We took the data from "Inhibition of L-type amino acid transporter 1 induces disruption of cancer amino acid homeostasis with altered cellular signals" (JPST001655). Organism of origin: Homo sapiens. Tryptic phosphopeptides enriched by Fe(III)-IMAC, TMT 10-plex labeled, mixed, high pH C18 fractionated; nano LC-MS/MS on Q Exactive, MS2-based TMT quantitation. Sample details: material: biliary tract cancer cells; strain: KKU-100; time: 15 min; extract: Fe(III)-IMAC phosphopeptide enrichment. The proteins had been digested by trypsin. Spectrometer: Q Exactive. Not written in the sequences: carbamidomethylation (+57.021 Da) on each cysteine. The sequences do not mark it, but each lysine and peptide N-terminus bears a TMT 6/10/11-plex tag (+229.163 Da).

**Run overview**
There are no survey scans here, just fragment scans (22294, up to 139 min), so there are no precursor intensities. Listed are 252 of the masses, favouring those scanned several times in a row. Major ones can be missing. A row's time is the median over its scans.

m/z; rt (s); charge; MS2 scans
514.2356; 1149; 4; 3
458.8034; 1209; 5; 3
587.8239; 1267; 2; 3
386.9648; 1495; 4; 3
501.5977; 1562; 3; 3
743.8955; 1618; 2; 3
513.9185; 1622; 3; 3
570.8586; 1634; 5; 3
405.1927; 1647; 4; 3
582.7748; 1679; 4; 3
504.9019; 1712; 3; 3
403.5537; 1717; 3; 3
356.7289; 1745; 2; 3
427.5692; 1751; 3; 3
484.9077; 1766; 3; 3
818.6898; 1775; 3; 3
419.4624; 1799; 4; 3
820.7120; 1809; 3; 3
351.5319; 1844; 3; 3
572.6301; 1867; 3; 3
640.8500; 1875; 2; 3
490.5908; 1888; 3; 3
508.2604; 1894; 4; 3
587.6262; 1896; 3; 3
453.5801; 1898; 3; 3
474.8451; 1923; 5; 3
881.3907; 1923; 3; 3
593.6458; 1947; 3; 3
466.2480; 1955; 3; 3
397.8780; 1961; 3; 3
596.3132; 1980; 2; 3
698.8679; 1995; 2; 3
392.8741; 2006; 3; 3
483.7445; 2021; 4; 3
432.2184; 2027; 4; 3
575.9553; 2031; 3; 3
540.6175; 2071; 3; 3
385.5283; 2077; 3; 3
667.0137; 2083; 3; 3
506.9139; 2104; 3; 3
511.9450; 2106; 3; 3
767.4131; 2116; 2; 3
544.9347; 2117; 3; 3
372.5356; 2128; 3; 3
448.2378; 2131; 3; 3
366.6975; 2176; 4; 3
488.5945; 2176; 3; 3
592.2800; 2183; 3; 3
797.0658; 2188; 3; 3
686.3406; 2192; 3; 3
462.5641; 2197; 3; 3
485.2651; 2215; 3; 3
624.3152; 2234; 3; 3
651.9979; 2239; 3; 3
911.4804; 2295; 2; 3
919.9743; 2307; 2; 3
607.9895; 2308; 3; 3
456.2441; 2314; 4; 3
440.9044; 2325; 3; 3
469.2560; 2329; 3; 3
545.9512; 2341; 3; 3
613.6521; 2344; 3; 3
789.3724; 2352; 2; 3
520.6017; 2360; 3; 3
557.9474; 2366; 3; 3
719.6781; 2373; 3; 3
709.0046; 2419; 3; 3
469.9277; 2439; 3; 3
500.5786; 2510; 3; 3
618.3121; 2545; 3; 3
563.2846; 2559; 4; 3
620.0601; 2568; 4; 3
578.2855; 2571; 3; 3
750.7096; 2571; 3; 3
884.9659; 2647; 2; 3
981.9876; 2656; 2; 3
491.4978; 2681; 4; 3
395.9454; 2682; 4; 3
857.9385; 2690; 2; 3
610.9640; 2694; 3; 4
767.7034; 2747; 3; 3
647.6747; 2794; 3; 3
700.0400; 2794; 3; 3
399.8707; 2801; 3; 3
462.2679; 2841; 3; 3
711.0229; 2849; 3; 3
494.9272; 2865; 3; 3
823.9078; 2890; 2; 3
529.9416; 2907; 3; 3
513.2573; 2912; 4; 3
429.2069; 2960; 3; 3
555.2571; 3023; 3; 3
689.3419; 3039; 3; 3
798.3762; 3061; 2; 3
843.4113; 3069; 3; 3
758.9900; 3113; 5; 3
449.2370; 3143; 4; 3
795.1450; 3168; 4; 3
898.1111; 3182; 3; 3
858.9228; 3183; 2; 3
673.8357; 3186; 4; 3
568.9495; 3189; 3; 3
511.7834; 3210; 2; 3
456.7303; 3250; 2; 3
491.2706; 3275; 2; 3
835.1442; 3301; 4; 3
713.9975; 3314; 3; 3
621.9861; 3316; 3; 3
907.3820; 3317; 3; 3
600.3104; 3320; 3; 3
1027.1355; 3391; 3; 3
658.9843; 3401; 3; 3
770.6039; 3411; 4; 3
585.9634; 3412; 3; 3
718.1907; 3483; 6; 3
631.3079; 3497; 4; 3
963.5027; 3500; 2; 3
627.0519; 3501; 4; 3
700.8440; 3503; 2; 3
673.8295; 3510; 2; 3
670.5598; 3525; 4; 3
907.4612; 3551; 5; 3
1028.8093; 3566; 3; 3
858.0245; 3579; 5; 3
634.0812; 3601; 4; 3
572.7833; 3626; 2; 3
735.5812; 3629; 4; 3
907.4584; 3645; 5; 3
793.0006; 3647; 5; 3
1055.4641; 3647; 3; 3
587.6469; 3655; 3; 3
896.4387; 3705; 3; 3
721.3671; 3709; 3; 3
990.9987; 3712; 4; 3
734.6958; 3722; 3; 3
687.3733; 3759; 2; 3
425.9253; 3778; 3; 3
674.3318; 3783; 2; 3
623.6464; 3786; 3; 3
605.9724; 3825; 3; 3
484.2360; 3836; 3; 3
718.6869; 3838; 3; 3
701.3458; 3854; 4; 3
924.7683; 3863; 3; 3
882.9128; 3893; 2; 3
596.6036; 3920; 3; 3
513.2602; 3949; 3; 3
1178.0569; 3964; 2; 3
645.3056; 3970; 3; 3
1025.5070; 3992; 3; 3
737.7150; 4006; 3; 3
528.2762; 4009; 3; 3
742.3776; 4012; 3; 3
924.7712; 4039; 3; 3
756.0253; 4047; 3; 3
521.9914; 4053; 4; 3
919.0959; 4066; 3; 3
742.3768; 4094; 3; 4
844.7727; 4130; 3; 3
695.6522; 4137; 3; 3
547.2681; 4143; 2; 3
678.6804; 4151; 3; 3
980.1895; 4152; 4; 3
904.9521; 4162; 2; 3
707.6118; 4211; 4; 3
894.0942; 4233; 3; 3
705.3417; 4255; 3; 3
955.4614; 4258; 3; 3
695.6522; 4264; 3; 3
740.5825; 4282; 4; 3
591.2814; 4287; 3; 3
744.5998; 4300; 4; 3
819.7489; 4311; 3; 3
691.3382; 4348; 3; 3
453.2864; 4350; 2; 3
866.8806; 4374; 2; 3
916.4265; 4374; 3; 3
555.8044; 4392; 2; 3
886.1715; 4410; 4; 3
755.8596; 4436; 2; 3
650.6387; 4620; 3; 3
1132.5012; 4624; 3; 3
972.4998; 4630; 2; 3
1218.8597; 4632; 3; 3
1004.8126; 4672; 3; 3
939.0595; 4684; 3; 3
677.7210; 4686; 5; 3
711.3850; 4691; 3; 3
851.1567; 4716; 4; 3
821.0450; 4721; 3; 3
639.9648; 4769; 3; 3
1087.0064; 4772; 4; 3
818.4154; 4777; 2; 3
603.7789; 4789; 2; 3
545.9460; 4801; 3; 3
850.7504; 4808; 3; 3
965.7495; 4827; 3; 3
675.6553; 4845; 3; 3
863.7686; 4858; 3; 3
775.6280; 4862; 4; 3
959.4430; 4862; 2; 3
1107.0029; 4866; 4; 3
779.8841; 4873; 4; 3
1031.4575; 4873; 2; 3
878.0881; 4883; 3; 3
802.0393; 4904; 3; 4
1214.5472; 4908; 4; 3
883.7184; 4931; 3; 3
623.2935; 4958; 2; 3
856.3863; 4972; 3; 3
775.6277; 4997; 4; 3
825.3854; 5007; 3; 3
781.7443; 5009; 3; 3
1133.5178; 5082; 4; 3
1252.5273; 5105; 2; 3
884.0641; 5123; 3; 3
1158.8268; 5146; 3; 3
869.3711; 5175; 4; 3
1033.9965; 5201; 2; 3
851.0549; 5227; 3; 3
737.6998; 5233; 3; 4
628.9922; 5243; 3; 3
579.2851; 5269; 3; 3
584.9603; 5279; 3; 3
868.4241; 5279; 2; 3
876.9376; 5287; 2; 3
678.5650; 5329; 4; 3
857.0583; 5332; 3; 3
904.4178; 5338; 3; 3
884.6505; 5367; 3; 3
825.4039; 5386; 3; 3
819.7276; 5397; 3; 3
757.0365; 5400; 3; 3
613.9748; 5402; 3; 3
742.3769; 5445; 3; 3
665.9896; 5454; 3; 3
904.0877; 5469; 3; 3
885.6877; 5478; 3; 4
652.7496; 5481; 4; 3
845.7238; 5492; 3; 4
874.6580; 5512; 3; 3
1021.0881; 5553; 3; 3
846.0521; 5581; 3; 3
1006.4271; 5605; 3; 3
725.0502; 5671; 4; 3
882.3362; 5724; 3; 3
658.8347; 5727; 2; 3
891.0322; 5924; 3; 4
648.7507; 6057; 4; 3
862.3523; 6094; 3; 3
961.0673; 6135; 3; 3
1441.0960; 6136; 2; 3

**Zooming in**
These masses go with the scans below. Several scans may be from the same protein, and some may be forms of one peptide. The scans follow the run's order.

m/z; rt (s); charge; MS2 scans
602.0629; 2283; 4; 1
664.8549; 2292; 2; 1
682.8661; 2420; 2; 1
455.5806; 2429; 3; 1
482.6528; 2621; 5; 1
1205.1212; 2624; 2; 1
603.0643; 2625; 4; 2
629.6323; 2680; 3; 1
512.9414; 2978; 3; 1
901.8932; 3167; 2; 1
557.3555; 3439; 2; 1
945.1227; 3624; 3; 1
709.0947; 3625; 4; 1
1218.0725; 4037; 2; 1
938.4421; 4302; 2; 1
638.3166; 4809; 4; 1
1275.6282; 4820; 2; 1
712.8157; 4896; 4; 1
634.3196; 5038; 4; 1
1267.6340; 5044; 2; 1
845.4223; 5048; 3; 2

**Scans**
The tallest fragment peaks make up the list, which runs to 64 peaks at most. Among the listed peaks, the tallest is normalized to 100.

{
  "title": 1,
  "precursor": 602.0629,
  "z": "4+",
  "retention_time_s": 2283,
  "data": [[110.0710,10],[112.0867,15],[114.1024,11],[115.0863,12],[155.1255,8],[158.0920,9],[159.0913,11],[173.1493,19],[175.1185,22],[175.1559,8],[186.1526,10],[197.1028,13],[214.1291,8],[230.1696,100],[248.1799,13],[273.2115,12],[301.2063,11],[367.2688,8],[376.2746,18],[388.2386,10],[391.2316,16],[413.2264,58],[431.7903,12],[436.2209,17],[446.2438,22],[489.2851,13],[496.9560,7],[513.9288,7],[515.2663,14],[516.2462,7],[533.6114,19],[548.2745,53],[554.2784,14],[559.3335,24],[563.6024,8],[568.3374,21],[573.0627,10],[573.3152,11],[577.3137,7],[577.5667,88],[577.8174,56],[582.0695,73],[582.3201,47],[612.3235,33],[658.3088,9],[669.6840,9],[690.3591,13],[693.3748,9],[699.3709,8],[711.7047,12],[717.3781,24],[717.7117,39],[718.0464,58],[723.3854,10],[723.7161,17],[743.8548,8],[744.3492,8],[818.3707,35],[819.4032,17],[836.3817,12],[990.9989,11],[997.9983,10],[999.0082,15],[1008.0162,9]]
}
Ions assigned:
- y1 +K, 376.2746
- y2^2+ +K, 367.2688
- y3^2+ +E, 431.7903
- b1 +A, 301.2063
- b2 +S, 388.2386
- b3 +T, 489.2851
- b5 +NS, 690.3591
- b6 +E, 819.4032
- y6-H3PO4^2+, 559.3335
- a1, 273.2115
- precursor-H3PO4^4+, 577.5667
- immonium R-NH3, 112.0867
- whole tag, 230.1696
- precursor-H3PO4^4+ iso1, 577.8174
Top hit: ASTNSETNRGES[Phospho]EKK (70%); alternatively ASTNSET[Phospho]NRGESEKK (30%)

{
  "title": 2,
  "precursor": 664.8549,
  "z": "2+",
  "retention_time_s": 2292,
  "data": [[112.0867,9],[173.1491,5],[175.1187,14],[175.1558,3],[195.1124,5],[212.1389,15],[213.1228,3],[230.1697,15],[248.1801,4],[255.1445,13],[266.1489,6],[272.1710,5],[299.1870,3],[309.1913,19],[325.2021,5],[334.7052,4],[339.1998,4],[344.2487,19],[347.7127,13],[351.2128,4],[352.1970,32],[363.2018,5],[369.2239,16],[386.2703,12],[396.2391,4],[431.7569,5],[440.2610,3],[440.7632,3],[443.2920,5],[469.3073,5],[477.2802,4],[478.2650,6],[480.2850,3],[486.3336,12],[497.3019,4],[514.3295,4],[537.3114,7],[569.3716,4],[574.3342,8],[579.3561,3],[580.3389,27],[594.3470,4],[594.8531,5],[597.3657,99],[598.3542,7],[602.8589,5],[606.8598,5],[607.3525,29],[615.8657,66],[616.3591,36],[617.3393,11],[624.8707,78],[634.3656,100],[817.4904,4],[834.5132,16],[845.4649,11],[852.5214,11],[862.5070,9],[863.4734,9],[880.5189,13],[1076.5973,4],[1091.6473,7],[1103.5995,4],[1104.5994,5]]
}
Ions assigned:
- y1 +R, 175.1187
- y2 +P, 272.1710
- y3 +P, 369.2239
- y4 +A, 440.2610
- y5 +P, 537.3114
- y6 +P, 634.3656
- b1 +R, 386.2703
- b2 +G, 443.2920
- b3 +A, 514.3295
- y2-NH3, 255.1445
- y3-H2O, 351.2128
- y3-NH3, 352.1970
- y6-NH3, 617.3393
- y9-H3PO4, 845.4649
- b3-NH3, 497.3019
- b4-H3PO4, 597.3657
- b5-H3PO4^2+, 347.7127
- b6-H3PO4^2+, 396.2391
- b7-H3PO4, 862.5070
- b7-H3PO4^2+, 431.7569
- b8-H3PO4^2+, 480.2850
- a3, 486.3336
- precursor-H3PO4^2+, 615.8657
- internal PP, 195.1124
- internal PPA, 266.1489
- internal PPAP, 363.2018
- immonium R-NH3, 112.0867
- whole tag, 230.1697
Top hit: RGAT[Phospho]PPAPPR (99%)

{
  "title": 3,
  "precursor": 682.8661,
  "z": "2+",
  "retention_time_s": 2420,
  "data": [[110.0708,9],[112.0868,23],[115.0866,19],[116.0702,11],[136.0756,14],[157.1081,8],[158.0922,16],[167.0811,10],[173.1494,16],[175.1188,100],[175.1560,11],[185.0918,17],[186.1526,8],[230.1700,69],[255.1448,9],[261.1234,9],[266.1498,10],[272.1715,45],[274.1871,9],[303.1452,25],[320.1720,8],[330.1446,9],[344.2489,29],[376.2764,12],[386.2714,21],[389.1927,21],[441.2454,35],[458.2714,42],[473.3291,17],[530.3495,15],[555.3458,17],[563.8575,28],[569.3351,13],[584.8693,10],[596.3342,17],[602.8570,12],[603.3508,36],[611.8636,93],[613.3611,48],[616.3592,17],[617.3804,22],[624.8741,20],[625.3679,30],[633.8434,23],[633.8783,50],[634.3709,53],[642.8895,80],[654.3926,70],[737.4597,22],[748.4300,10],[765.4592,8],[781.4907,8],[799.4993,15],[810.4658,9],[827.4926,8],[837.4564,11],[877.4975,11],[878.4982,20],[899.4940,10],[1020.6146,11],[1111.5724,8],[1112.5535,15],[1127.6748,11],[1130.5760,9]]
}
Ions assigned:
- y1 +R, 175.1188
- y2 +V, 274.1871
- y4 +PS, 458.2714
- y6 +PV, 654.3926
- b1 +R, 386.2714
- y1-H2O, 157.1081
- y1-NH3, 158.0922
- y4-NH3, 441.2454
- b4-H3PO4, 613.3611
- precursor-H3PO4^2+, 633.8783
- immonium R-NH3, 112.0868
- whole tag, 230.1700
Top hit: RGTS[Phospho]PVPSVR (90%)

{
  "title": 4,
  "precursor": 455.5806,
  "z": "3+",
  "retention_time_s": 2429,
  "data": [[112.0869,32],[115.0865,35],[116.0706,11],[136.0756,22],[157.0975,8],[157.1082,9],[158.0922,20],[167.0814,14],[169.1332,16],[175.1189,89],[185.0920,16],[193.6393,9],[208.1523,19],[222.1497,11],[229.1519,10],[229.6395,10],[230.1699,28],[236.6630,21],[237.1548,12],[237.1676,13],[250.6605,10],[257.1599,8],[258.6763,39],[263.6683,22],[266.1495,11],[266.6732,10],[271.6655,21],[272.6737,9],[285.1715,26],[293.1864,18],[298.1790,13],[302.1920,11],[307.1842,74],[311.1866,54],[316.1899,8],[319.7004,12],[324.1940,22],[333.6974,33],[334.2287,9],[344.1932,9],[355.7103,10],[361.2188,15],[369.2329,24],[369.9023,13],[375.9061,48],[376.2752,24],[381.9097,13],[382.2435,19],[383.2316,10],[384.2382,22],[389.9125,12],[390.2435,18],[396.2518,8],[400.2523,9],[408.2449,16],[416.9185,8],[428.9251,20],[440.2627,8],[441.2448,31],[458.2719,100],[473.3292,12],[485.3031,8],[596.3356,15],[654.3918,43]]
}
The same neutral mass as scan 3, in a different charge state and at about the same time. Recurring here: scan 3's y1, y4 and y6.
Ions assigned:
- y1 +R, 175.1189
- y3 +SV, 361.2188
- y4 +P, 458.2719
- y4^2+, 229.6395
- y6 +PV, 654.3918
- b1^2+ +R, 193.6393
- b2^2+ +G, 222.1497
- b3^2+ +T, 272.6737
- y1-H2O, 157.1082
- y1-NH3, 158.0922
- y2-NH3, 257.1599
- y3-NH3, 344.1932
- y4-H2O, 440.2627
- y4-NH3, 441.2448
- b3-H2O^2+, 263.6683
- b4-H3PO4^2+, 307.1842
- b5-H3PO4^2+, 355.7103
- internal VPSV, 383.2316
- immonium R-NH3, 112.0869
- whole tag, 230.1699
Top hit: RGTS[Phospho]PVPSVR (80%); alternatively RGT[Phospho]SPVPSVR (20%)

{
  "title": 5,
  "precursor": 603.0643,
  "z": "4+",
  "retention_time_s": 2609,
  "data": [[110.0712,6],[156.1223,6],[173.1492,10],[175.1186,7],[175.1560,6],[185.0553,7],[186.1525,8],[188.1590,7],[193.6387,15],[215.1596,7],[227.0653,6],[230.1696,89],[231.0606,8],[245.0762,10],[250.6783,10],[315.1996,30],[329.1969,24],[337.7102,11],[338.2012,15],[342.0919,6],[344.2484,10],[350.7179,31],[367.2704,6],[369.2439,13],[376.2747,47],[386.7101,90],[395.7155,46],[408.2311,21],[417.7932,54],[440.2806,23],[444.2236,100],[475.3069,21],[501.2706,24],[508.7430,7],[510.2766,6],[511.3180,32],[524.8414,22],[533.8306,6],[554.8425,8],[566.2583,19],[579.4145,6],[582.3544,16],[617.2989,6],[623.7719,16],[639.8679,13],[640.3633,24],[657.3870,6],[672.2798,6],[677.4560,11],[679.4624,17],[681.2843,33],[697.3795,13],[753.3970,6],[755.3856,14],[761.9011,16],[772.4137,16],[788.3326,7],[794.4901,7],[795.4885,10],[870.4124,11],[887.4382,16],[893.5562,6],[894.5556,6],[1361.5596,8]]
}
Ions assigned:
- y1 +K, 376.2747
- y2^2+ +K, 367.2704
- y3^2+ +T, 417.7932
- y4^2+ +D, 475.3069
- y5^2+ +V, 524.8414
- y6^2+ +D, 582.3544
- y7^2+ +D, 639.8679
- y8^2+ +D, 697.3795
- y9^2+ +E, 761.9011
- b1^2+ +R, 193.6387
- b4 +AAE, 657.3870
- b4^2+, 329.1969
- b5 +D, 772.4137
- b5^2+, 386.7101
- b6 +D, 887.4382
- b6^2+, 444.2236
- b7^2+ +E, 508.7430
- b8^2+ +D, 566.2583
- b9^2+ +D, 623.7719
- b10 +D, 1361.5596
- b10^2+, 681.2843
- b12^2+ +VD, 788.3326
- b2-NH3, 440.2806
- b3-NH3, 511.3180
- b4-NH3, 640.3633
- b5-NH3, 755.3856
- b6-NH3, 870.4124
- b10-H2O^2+, 672.2798
- internal ED-H2O, 227.0653
- internal DD, 231.0606
- internal ED, 245.0762
- whole tag, 230.1696
Top hit: RAAEDDEDDDVDTKK (99%)

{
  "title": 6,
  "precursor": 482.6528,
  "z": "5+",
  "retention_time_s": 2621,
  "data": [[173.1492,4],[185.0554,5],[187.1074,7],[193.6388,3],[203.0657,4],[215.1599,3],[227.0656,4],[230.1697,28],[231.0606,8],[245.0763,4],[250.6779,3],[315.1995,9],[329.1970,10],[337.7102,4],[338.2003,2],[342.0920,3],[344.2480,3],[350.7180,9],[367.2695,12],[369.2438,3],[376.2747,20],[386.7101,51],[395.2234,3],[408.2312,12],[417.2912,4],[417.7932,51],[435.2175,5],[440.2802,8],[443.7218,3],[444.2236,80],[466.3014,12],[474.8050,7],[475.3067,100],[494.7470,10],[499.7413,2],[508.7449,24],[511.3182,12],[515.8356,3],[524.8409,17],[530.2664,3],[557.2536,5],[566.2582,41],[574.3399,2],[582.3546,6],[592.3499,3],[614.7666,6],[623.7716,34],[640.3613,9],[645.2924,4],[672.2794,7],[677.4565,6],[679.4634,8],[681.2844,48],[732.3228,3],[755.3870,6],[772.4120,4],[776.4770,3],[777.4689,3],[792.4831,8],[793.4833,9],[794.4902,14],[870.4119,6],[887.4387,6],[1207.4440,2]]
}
The same neutral mass as scan 5, at another charge and at about the same time. The peaks in common include that scan's b9^2+, b10^2+, y1, y2^2+, y3^2+, y4^2+, y5^2+ and y6^2+.
Ions assigned:
- y1 +K, 376.2747
- y2^2+ +K, 367.2695
- y3^2+ +T, 417.7932
- y4^2+ +D, 475.3067
- y5^2+ +V, 524.8409
- y6^2+ +D, 582.3546
- b1^2+ +R, 193.6388
- b4^2+ +AAE, 329.1970
- b5 +D, 772.4120
- b5^2+, 386.7101
- b6 +D, 887.4387
- b6^2+, 444.2236
- b7^2+ +E, 508.7449
- b8^2+ +D, 566.2582
- b9^2+ +D, 623.7716
- b10^2+ +D, 681.2844
- y4-H2O^2+, 466.3014
- y5-H2O^2+, 515.8356
- b2-NH3, 440.2802
- b3-NH3, 511.3182
- b4-NH3, 640.3613
- b5-NH3, 755.3870
- b6-NH3, 870.4119
- b6-H2O^2+, 435.2175
- b7-H2O^2+, 499.7413
- b8-H2O^2+, 557.2536
- b9-H2O^2+, 614.7666
- b10-H2O^2+, 672.2794
- internal DD-CO, 203.0657
- internal ED-H2O, 227.0656
- internal DD, 231.0606
- internal ED, 245.0763
- internal DTK, 574.3399
- whole tag, 230.1697
Top hit: RAAEDDEDDDVDTKK (99%)

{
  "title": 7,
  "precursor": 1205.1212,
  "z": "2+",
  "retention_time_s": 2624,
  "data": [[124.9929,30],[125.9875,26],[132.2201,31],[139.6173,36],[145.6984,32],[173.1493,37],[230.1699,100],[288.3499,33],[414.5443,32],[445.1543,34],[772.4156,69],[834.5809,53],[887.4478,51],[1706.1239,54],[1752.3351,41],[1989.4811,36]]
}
Ions assigned:
- y3 +TKK, 834.5809
- b5, 772.4156
- b6 +D, 887.4478
- internal DDDV, 445.1543
- whole tag, 230.1699
Top hit: RAAEDDEDDDVDTKK (60%); alternatively another sequence or form (40%)

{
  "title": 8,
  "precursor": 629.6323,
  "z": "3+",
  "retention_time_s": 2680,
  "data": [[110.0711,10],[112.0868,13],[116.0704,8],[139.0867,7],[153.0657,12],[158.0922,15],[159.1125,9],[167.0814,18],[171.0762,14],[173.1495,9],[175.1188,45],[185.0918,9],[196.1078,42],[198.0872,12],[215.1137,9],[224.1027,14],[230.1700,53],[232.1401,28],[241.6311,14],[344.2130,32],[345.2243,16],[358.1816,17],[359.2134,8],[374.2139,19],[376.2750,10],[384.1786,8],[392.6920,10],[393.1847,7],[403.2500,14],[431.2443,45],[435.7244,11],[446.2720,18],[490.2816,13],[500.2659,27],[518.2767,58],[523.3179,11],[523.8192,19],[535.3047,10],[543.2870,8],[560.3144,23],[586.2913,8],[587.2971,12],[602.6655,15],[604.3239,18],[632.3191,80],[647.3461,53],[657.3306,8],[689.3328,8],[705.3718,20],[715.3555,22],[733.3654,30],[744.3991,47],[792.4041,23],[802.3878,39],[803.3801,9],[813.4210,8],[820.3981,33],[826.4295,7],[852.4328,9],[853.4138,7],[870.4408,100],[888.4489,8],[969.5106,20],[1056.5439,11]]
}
Ions assigned:
- y1 +R, 175.1188
- y2 +G, 232.1401
- y3 +I, 345.2243
- y4 +T, 446.2720
- y5 +N, 560.3144
- y6 +S, 647.3461
- y7 +P, 744.3991
- b1 +N, 344.2130
- b2 +S, 431.2443
- b3 +S, 518.2767
- b4 +N, 632.3191
- b5 +T, 733.3654
- b6 +S, 820.3981
- y1-NH3, 158.0922
- y2-NH3, 215.1137
- y5-NH3, 543.2870
- y8-H3PO4, 813.4210
- y9-H3PO4, 870.4408
- y9-H3PO4^2+, 435.7244
- y10-H3PO4, 969.5106
- y11-H3PO4, 1056.5439
- b3-H2O, 500.2659
- b5-H2O, 715.3555
- b6-H2O, 802.3878
- b6-NH3, 803.3801
- a2, 403.2500
- a3, 490.2816
- a4, 604.3239
- a5, 705.3718
- a6, 792.4041
- internal PS-H2O, 167.0814
- internal PS, 185.0918
- immonium R-NH3, 112.0868
- whole tag, 230.1700
Top hit: NSSNTSVGS[Phospho]PSNTIGR (99%)

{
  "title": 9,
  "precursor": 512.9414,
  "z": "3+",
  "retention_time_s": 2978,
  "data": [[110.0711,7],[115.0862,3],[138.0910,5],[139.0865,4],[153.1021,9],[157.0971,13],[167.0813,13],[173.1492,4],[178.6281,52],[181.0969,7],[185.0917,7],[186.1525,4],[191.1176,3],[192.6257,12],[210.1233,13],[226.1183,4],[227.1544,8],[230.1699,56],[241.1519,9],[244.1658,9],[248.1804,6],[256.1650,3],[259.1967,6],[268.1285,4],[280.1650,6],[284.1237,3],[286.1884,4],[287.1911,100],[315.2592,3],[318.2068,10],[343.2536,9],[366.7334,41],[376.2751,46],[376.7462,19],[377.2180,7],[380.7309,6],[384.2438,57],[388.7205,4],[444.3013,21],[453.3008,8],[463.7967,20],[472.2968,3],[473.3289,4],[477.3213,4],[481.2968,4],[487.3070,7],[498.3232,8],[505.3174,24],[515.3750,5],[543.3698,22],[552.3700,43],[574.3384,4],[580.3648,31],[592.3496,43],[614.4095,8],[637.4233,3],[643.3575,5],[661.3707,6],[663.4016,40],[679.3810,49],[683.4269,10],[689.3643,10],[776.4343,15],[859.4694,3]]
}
Ions assigned:
- y1 +K, 376.2751
- y2 +E, 505.3174
- y3 +S, 592.3496
- y4 +S, 679.3810
- y5 +P, 776.4343
- y5^2+, 388.7205
- b1 +G, 287.1911
- b2 +P, 384.2438
- b3 +P, 481.2968
- b4 +V, 580.3648
- y2-H2O, 487.3070
- y3-H2O, 574.3384
- y4-H2O, 661.3707
- y6-H3PO4, 859.4694
- b5-H3PO4, 663.4016
- a1, 259.1967
- a3, 453.3008
- a4, 552.3700
- internal PS-CO, 157.0971
- internal PS-H2O, 167.0813
- internal PS, 185.0917
- whole tag, 230.1699
Top hit: GPPVT[Phospho]PSSEK (99%)

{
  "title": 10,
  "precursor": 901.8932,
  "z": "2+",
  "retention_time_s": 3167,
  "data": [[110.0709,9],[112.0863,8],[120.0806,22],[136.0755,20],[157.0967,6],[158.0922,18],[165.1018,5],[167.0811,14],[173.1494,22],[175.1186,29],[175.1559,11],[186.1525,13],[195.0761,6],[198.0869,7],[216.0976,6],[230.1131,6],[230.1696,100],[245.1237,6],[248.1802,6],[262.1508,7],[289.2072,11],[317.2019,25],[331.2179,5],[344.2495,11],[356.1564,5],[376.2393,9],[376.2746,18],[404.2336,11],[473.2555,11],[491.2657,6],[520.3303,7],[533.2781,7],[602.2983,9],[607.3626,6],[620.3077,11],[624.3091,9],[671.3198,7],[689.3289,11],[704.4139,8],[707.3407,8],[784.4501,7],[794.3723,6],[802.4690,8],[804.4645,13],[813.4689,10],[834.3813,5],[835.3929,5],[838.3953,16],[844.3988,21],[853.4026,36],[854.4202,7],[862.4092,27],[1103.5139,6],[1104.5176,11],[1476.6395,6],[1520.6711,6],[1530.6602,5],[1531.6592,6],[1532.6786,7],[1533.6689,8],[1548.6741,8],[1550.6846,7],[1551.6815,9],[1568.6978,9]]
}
Ions assigned:
- y1 +R, 175.1186
- y2 +S, 262.1508
- y5 +SFQ, 624.3091
- b1 +S, 317.2019
- b2 +S, 404.2336
- b3 +S, 491.2657
- b4 +E, 620.3077
- b5 +S, 707.3407
- y1-NH3, 158.0922
- y2-NH3, 245.1237
- b3-H2O, 473.2555
- b4-H2O, 602.2983
- b5-H2O, 689.3289
- a1, 289.2072
- a2, 376.2393
- immonium R-NH3, 112.0863
- immonium F, 120.0806
- immonium Y, 136.0755
- whole tag, 230.1696
Top hit: SSSESYT[Phospho]QSFQSR (65%); alternatively SSSESY[Phospho]TQSFQSR (25%); alternatively SSSES[Phospho]YTQSFQSR (5%)

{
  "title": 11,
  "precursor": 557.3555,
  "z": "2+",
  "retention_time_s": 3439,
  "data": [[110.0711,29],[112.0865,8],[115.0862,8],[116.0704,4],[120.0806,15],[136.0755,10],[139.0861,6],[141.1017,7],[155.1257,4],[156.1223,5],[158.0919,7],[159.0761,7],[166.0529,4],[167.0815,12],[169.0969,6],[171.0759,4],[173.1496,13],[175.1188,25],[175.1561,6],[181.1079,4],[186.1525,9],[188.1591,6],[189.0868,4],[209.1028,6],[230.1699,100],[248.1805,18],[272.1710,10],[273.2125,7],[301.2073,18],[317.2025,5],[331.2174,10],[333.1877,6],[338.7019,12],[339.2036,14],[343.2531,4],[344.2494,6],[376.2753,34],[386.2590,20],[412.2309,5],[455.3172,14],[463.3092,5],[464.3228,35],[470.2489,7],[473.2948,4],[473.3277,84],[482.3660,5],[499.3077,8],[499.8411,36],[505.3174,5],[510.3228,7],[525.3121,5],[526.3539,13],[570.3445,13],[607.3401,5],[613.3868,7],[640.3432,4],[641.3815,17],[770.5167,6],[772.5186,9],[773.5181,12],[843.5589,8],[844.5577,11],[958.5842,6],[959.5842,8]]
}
Ions assigned: no assignments
Top hit: no confident match

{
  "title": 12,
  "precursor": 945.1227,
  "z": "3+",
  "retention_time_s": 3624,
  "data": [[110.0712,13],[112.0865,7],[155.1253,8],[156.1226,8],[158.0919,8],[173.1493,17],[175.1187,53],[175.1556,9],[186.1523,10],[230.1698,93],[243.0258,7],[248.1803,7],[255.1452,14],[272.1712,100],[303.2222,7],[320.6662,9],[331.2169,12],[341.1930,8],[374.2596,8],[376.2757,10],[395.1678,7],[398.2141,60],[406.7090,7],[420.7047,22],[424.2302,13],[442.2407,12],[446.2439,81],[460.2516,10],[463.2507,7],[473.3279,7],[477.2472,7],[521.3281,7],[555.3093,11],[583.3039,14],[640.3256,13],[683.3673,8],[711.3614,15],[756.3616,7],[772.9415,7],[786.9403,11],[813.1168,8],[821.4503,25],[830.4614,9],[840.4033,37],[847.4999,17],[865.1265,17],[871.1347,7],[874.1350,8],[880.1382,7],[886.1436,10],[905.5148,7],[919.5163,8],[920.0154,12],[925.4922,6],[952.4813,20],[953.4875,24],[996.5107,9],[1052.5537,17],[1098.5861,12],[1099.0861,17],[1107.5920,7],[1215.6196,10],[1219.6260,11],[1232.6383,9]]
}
Ions assigned:
- y1 +R, 175.1187
- y2 +P, 272.1712
- b1 +T, 331.2169
- b2 +D, 446.2439
- b3 +H, 583.3039
- b4 +G, 640.3256
- b4^2+, 320.6662
- b5 +A, 711.3614
- b6 +E, 840.4033
- b6^2+, 420.7047
- b7 +I, 953.4875
- b7^2+, 477.2472
- b8 +V, 1052.5537
- b9 +Y, 1215.6196
- b10^2+ +K, 786.9403
- y1-NH3, 158.0919
- y2-NH3, 255.1452
- y3-H3PO4, 341.1930
- y4-H3PO4, 442.2407
- y10-H3PO4, 996.5107
- b11-H3PO4^2+, 821.4503
- b13-H3PO4^2+, 919.5163
- b17-H3PO4^2+, 1098.5861
- a1, 303.2222
- a3, 555.3093
- a5, 683.3673
- a7, 925.4922
- internal HGAE, 395.1678
- internal YK, 521.3281
- immonium H, 110.0712
- immonium R-NH3, 112.0865
- whole tag, 230.1698
- b13-H3PO4^2+ iso1, 920.0154
- b17-H3PO4^2+ iso1, 1099.0861
Top hit: TDHGAEIVYKS[Phospho]PVVSGDTS[Phospho]PR (95%)

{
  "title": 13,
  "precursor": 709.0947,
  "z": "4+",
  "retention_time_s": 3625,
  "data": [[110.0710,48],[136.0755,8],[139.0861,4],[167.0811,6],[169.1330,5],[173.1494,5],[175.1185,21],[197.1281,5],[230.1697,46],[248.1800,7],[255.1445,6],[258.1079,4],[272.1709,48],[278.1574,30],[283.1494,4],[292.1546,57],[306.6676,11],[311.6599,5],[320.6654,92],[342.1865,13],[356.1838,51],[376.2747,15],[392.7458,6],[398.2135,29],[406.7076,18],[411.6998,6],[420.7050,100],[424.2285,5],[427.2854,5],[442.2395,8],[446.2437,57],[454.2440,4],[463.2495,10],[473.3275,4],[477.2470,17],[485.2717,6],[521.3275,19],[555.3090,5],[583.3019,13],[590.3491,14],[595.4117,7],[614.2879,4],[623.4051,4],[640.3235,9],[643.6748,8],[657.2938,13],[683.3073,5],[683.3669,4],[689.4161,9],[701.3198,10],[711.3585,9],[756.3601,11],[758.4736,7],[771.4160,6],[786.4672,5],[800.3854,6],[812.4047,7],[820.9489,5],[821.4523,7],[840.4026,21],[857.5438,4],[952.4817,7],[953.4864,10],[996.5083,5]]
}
Same neutral mass as scan 12, in a different charge state and at about the same time. The peaks in common include scan 12's b4^2+, b5, b6, b6^2+, b7, b7^2+, y1 and y2.
Ions assigned:
- y1 +R, 175.1185
- y2 +P, 272.1709
- b2 +TD, 446.2437
- b3 +H, 583.3019
- b3^2+, 292.1546
- b4 +G, 640.3235
- b4^2+, 320.6654
- b5 +A, 711.3585
- b5^2+, 356.1838
- b6 +E, 840.4026
- b6^2+, 420.7050
- b7 +I, 953.4864
- b7^2+, 477.2470
- y2-NH3, 255.1445
- y4-H3PO4, 442.2395
- y6-H3PO4, 614.2879
- y7-H3PO4, 701.3198
- y8-H3PO4, 800.3854
- y10-H3PO4, 996.5083
- b3-H2O^2+, 283.1494
- b4-H2O^2+, 311.6599
- b6-H2O^2+, 411.6998
- b11-H3PO4^2+, 821.4523
- a3, 555.3090
- a5, 683.3669
- a6, 812.4047
- internal PV-CO, 169.1330
- internal PV, 197.1281
- internal GAE, 258.1079
- internal YK, 521.3275
- immonium H, 110.0710
- immonium Y, 136.0755
- whole tag, 230.1697
Top hit: TDHGAEIVYKS[Phospho]PVVSGDTS[Phospho]PR (80%); alternatively TDHGAEIVYKS[Phospho]PVVSGDT[Phospho]SPR (10%); alternatively TDHGAEIVY[Phospho]KSPVVSGDTS[Phospho]PR (5%)

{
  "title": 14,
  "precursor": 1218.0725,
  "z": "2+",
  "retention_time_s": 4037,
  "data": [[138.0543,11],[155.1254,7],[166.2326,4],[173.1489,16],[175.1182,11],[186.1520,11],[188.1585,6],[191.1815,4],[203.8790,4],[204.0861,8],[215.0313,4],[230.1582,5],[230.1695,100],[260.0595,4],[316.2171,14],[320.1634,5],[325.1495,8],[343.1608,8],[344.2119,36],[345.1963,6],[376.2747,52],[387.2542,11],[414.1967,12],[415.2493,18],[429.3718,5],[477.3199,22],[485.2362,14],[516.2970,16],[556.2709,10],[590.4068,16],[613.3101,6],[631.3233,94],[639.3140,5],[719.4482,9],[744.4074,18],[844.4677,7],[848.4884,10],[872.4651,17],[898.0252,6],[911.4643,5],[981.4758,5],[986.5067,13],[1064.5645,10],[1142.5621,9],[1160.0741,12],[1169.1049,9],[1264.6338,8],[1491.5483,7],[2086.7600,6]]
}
Ions assigned:
- y1 +K, 376.2747
- y2 +T, 477.3199
- y3 +L, 590.4068
- y4 +E, 719.4482
- y5 +E, 848.4884
- y7 +SE, 1064.5645
- b1 +N, 344.2119
- b2 +A, 415.2493
- b3 +T, 516.2970
- b4 +D, 631.3233
- b5 +L, 744.4074
- b6 +Q, 872.4651
- b7 +N, 986.5067
- y9-H3PO4, 1264.6338
- b4-H2O, 613.3101
- b9-H3PO4, 1142.5621
- a1, 316.2171
- a2, 387.2542
- a6, 844.4677
- whole tag, 230.1695
Top hit: NATDLQNSS[Phospho]MSEEELTK (85%); alternatively NATDLQNS[Phospho]SMSEEELTK (15%)

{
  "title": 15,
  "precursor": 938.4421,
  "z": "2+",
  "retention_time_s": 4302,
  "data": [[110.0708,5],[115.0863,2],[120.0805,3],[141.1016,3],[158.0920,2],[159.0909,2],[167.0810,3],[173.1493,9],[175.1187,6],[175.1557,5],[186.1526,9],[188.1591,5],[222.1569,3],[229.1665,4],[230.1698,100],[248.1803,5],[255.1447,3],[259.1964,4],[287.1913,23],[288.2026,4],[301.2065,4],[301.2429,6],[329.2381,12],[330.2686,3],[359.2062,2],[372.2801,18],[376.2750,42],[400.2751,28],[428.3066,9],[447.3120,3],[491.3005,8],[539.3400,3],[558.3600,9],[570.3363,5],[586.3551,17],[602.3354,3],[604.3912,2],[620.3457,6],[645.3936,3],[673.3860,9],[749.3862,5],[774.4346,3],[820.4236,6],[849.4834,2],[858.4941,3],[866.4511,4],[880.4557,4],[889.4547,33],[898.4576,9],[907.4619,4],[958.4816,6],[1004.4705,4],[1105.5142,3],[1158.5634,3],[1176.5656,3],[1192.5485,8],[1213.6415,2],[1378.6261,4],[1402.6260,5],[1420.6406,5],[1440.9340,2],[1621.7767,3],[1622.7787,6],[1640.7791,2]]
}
Ions assigned:
- y1 +K, 376.2750
- y2 +D, 491.3005
- y3 +E, 620.3457
- y4 +E, 749.3862
- y5 +A, 820.4236
- b1 +G, 287.1913
- b2 +L, 400.2751
- b3 +W, 586.3551
- b4 +S, 673.3860
- b5 +T, 774.4346
- b6 +D, 889.4547
- y3-H2O, 602.3354
- y7-H3PO4, 1004.4705
- y8-H3PO4, 1105.5142
- y9-H3PO4, 1192.5485
- y10-H3PO4, 1378.6261
- b7-H3PO4, 958.4816
- b9-H3PO4, 1158.5634
- b11-H3PO4, 1402.6260
- a1, 259.1964
- a2, 372.2801
- a3, 558.3600
- a4, 645.3936
- immonium W, 159.0909
- whole tag, 230.1698
Top hit: GLWSTDS[Phospho]AEEDK (98%)

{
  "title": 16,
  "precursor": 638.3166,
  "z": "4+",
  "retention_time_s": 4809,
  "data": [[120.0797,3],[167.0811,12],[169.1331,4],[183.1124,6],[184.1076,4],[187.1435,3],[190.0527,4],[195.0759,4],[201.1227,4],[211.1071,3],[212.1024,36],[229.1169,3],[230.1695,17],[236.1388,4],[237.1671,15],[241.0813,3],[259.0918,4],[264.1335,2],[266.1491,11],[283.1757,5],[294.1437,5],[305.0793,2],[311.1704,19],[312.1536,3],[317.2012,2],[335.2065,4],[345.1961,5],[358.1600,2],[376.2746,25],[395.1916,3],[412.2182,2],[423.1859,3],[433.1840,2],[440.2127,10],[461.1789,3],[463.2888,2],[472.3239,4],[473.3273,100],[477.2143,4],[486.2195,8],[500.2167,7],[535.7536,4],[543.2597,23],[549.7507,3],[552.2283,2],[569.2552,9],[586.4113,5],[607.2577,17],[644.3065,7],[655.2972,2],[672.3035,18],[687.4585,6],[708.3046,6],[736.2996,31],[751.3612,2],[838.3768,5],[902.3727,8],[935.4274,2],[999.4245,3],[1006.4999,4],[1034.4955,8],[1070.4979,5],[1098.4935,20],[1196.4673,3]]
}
Ions assigned:
- y1 +K, 376.2746
- y2 +P, 473.3273
- y2^2+, 237.1671
- y3 +L, 586.4113
- y4 +T, 687.4585
- b1 +D, 345.1961
- b3 +M[Oxidation]D, 607.2577
- b4 +E, 736.2996
- b8, 1196.4673
- b3-CH4SO, 543.2597
- b4-CH4SO, 672.3035
- b6-H3PO4, 902.3727
- b7-H3PO4, 999.4245
- b8-H3PO4, 1098.4935
- a1, 317.2012
- a4, 708.3046
- internal VT-H2O, 183.1124
- internal PN-CO, 184.1076
- internal VT, 201.1227
- internal VE-H2O, 211.1071
- internal PN, 212.1024
- internal VE, 229.1169
- internal EE-H2O, 241.0813
- internal EE, 259.0918
- internal VPN, 311.1704
- internal VEE, 358.1600
- internal PNVE, 440.2127
- internal PS[Phospho]PV, 461.1789
- internal PNVEE, 569.2552
- whole tag, 230.1695
Top hit: DM[Oxidation]DEPS[Phospho]PVPNVEEVTLPK (99%)

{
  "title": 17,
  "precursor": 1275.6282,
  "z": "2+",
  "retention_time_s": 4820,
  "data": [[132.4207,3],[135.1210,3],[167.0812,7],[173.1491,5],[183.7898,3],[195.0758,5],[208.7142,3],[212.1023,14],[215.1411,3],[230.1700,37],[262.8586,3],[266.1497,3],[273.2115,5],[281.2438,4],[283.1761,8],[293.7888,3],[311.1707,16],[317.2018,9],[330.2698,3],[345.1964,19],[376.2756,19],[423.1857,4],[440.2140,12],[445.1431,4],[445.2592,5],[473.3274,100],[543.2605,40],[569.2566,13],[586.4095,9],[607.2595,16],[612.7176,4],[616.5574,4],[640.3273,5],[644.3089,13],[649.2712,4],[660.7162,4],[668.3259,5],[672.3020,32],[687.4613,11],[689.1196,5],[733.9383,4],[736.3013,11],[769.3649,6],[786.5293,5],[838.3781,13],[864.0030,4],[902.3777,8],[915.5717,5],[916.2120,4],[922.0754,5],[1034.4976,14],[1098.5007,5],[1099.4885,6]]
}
Same neutral mass as scan 16, in a different charge state and at about the same time. Recurring here: scan 16's b1, b3, b4, y1, y2, y3 and y4.
Ions assigned:
- y1 +K, 376.2756
- y2 +P, 473.3274
- y3 +L, 586.4095
- y4 +T, 687.4613
- y5 +V, 786.5293
- y6 +E, 915.5717
- b1 +D, 345.1964
- b3 +M[Oxidation]D, 607.2595
- b4 +E, 736.3013
- b3-CH4SO, 543.2605
- b4-CH4SO, 672.3020
- b6-H3PO4, 902.3777
- b8-H3PO4, 1098.5007
- a1, 317.2018
- internal VPN, 311.1707
- internal PNVE, 440.2140
- internal PNVEE, 569.2566
- internal PNVEEV, 668.3259
- whole tag, 230.1700
Top hit: DM[Oxidation]DEPS[Phospho]PVPNVEEVTLPK (99%)

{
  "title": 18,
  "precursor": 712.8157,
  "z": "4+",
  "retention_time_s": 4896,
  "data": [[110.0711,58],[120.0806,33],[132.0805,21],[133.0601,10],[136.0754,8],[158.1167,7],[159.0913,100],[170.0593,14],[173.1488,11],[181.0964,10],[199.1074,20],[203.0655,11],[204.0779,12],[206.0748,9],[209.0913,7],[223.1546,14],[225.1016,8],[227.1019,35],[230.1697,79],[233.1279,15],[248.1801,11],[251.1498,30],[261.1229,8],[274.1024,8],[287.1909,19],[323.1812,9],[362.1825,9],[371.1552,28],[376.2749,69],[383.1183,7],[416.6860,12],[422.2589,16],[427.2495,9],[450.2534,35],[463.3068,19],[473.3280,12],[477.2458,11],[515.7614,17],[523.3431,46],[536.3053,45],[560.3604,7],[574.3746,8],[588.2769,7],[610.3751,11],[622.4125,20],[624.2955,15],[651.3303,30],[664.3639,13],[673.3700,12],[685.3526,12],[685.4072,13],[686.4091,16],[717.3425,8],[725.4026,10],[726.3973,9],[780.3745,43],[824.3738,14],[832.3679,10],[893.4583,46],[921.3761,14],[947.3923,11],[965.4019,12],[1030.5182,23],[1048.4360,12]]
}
Ions assigned:
- y1 +K, 376.2749
- y2 +C, 536.3053
- y3 +D, 651.3303
- y4 +E, 780.3745
- y5 +L, 893.4583
- y6 +H, 1030.5182
- y6^2+, 515.7614
- y9^2+ +PEI, 685.3526
- b1 +G, 287.1909
- b2 +Y, 450.2534
- b7-H3PO4, 965.4019
- a2, 422.2589
- internal EP-CO, 199.1074
- internal EP-H2O, 209.0913
- internal IH-CO, 223.1546
- internal EP, 227.1019
- internal IH, 251.1498
- internal PEIH, 477.2458
- immonium H, 110.0711
- immonium Y, 136.0754
- immonium W, 159.0913
- whole tag, 230.1697
Top hit: GYTS[Phospho]DDDTWEPEIHLEDCK (50%); alternatively GYT[Phospho]SDDDTWEPEIHLEDCK (45%)

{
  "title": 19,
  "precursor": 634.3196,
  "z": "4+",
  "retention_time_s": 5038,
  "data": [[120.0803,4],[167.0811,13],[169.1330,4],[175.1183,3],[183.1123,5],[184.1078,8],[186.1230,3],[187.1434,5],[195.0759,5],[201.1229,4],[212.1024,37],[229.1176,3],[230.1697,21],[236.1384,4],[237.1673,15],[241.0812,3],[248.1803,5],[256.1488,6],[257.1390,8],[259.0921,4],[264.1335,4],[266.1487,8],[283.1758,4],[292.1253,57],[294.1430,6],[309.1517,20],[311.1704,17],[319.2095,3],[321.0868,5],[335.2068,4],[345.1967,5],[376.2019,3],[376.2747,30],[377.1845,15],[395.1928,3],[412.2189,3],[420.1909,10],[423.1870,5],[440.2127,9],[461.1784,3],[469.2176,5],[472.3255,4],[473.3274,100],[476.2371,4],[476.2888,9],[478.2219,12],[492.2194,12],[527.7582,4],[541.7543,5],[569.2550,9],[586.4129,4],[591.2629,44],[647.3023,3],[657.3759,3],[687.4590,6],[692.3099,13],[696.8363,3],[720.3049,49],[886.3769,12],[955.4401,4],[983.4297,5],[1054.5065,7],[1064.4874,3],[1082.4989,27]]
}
Relative to scan 16, the neutral mass is about 15.99 Da lighter. Recurring here: scan 16's b1, y1, y2, y2^2+, y3 and y4. Moved by the same mass: scan 16's b3 to 591.2629, b4 to 720.3049.
Ions assigned:
- y1 +K, 376.2747
- y2 +P, 473.3274
- y2^2+, 237.1673
- y3 +L, 586.4129
- y4 +T, 687.4590
- b1 +D, 345.1967
- b2 +M, 476.2371
- b3 +D, 591.2629
- b4 +E, 720.3049
- b6-H3PO4, 886.3769
- b7-H3PO4, 983.4297
- b8-H3PO4, 1082.4989
- a4, 692.3099
- internal VT-H2O, 183.1123
- internal PN-CO, 184.1078
- internal VT, 201.1229
- internal PN, 212.1024
- internal VE, 229.1176
- internal EE-H2O, 241.0812
- internal EE, 259.0921
- internal VPN, 311.1704
- internal PNVE, 440.2127
- internal PS[Phospho]PV, 461.1784
- internal PNVEE, 569.2550
- whole tag, 230.1697
Top hit: DMDEPS[Phospho]PVPNVEEVTLPK (99%)

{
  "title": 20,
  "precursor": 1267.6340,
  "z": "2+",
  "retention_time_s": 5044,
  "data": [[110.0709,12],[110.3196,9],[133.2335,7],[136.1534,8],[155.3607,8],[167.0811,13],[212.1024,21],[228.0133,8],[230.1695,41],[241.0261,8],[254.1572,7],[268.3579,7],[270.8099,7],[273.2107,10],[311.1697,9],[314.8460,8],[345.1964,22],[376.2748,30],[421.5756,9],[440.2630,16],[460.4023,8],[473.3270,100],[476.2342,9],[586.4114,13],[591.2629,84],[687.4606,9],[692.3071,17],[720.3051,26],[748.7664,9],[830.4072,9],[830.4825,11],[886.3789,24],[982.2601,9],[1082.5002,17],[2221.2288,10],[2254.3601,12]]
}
Same neutral mass as scan 19, at another charge and at about the same time. Shared peaks include that scan's b1, b2, b3, b4, y1, y2, y3 and y4.
Ions assigned:
- y1 +K, 376.2748
- y2 +P, 473.3270
- y3 +L, 586.4114
- y4 +T, 687.4606
- b1 +D, 345.1964
- b2 +M, 476.2342
- b3 +D, 591.2629
- b4 +E, 720.3051
- b6-H3PO4, 886.3789
- b8-H3PO4, 1082.5002
- a4, 692.3071
- internal PN, 212.1024
- internal VPN, 311.1697
- whole tag, 230.1695
Top hit: DMDEPS[Phospho]PVPNVEEVTLPK (99%)

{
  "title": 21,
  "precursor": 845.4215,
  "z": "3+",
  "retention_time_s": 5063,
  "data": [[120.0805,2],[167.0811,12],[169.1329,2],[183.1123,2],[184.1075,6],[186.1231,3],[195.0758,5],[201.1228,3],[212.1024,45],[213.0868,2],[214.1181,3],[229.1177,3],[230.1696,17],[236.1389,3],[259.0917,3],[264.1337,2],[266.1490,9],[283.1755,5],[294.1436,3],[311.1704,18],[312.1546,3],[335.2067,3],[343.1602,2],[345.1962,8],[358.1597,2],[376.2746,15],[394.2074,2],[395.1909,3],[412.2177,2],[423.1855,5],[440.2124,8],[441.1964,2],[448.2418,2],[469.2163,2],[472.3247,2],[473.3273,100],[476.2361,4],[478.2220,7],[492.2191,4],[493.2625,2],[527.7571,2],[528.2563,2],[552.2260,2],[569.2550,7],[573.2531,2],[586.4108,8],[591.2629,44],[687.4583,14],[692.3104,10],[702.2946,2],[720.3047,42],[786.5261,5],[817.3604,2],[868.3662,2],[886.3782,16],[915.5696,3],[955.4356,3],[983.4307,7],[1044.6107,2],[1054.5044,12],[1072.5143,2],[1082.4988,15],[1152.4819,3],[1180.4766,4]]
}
The same neutral mass as scan 19, at another charge and at about the same time. The peaks in common include scan 19's b1, b2, b3, b4, y1, y2, y3 and y4.
Ions assigned:
- y1 +K, 376.2746
- y2 +P, 473.3273
- y3 +L, 586.4108
- y4 +T, 687.4583
- y5 +V, 786.5261
- y6 +E, 915.5696
- y7 +E, 1044.6107
- b1 +D, 345.1962
- b2 +M, 476.2361
- b3 +D, 591.2629
- b4 +E, 720.3047
- b5 +P, 817.3604
- b8 +S[Phospho]PV, 1180.4766
- b3-H2O, 573.2531
- b4-H2O, 702.2946
- b6-H3PO4, 886.3782
- b7-H3PO4, 983.4307
- b8-H3PO4, 1082.4988
- a2, 448.2418
- a4, 692.3104
- a8, 1152.4819
- internal VT-H2O, 183.1123
- internal PN-CO, 184.1075
- internal NV-CO, 186.1231
- internal VT, 201.1228
- internal PN, 212.1024
- internal NV, 214.1181
- internal VE, 229.1177
- internal EE, 259.0917
- internal VPN, 311.1704
- internal NVE, 343.1602
- internal VEE, 358.1597
- internal PNVE, 440.2124
- internal PNVEE, 569.2550
- whole tag, 230.1696
Top hit: DMDEPS[Phospho]PVPNVEEVTLPK (99%)

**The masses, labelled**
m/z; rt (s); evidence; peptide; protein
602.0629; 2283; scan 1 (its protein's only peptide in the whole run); ASTNSETNRGES[Phospho]EKK (site uncertain); MBP (rests on one peptide)
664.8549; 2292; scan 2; RGAT[Phospho]PPAPPR; SAMD1
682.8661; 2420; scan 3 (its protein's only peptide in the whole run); RGTS[Phospho]PVPSVR; TMEM200B (rests on one peptide)
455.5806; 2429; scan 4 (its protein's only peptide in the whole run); RGTS[Phospho]PVPSVR (site uncertain); TMEM200B (rests on one peptide)
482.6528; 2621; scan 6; RAAEDDEDDDVDTKK; PTMA
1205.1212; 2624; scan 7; RAAEDDEDDDVDTKK (uncertain); PTMA, if the peptide is right
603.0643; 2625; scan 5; RAAEDDEDDDVDTKK; PTMA
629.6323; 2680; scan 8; NSSNTSVGS[Phospho]PSNTIGR; CLASP1
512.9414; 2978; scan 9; GPPVT[Phospho]PSSEK; CLASP1
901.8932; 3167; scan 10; SSSESYT[Phospho]QSFQSR (site uncertain); PI4K2A
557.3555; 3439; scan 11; unlabelled; -
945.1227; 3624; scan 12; TDHGAEIVYKS[Phospho]PVVSGDTS[Phospho]PR; MAPT
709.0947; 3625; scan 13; TDHGAEIVYKS[Phospho]PVVSGDTS[Phospho]PR (site uncertain); MAPT
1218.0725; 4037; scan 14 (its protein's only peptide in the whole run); NATDLQNSS[Phospho]MSEEELTK (site uncertain); PEX19 (rests on one peptide)
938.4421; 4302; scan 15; GLWSTDS[Phospho]AEEDK; MPHOSPH8
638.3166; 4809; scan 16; DM[Oxidation]DEPS[Phospho]PVPNVEEVTLPK; SMARCC2
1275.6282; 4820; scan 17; DM[Oxidation]DEPS[Phospho]PVPNVEEVTLPK; SMARCC2
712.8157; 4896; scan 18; GYTS[Phospho]DDDTWEPEIHLEDCK (site uncertain); MPHOSPH8
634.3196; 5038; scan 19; DMDEPS[Phospho]PVPNVEEVTLPK; SMARCC2
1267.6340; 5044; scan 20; DMDEPS[Phospho]PVPNVEEVTLPK; SMARCC2
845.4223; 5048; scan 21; DMDEPS[Phospho]PVPNVEEVTLPK; SMARCC2

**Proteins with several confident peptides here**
- Scans 8 and 9: 2 peptides of CLIP-associating protein 1 (CLASP1, Q7Z460). These scans cover residues 707-716 and 1083-1098 of its 1538 residues.
- Scans 15 and 18: 2 peptides of M-phase phosphoprotein 8 (MPHOSPH8, Q99549). These scans cover residues 82-100 and 397-408 of its 860 residues.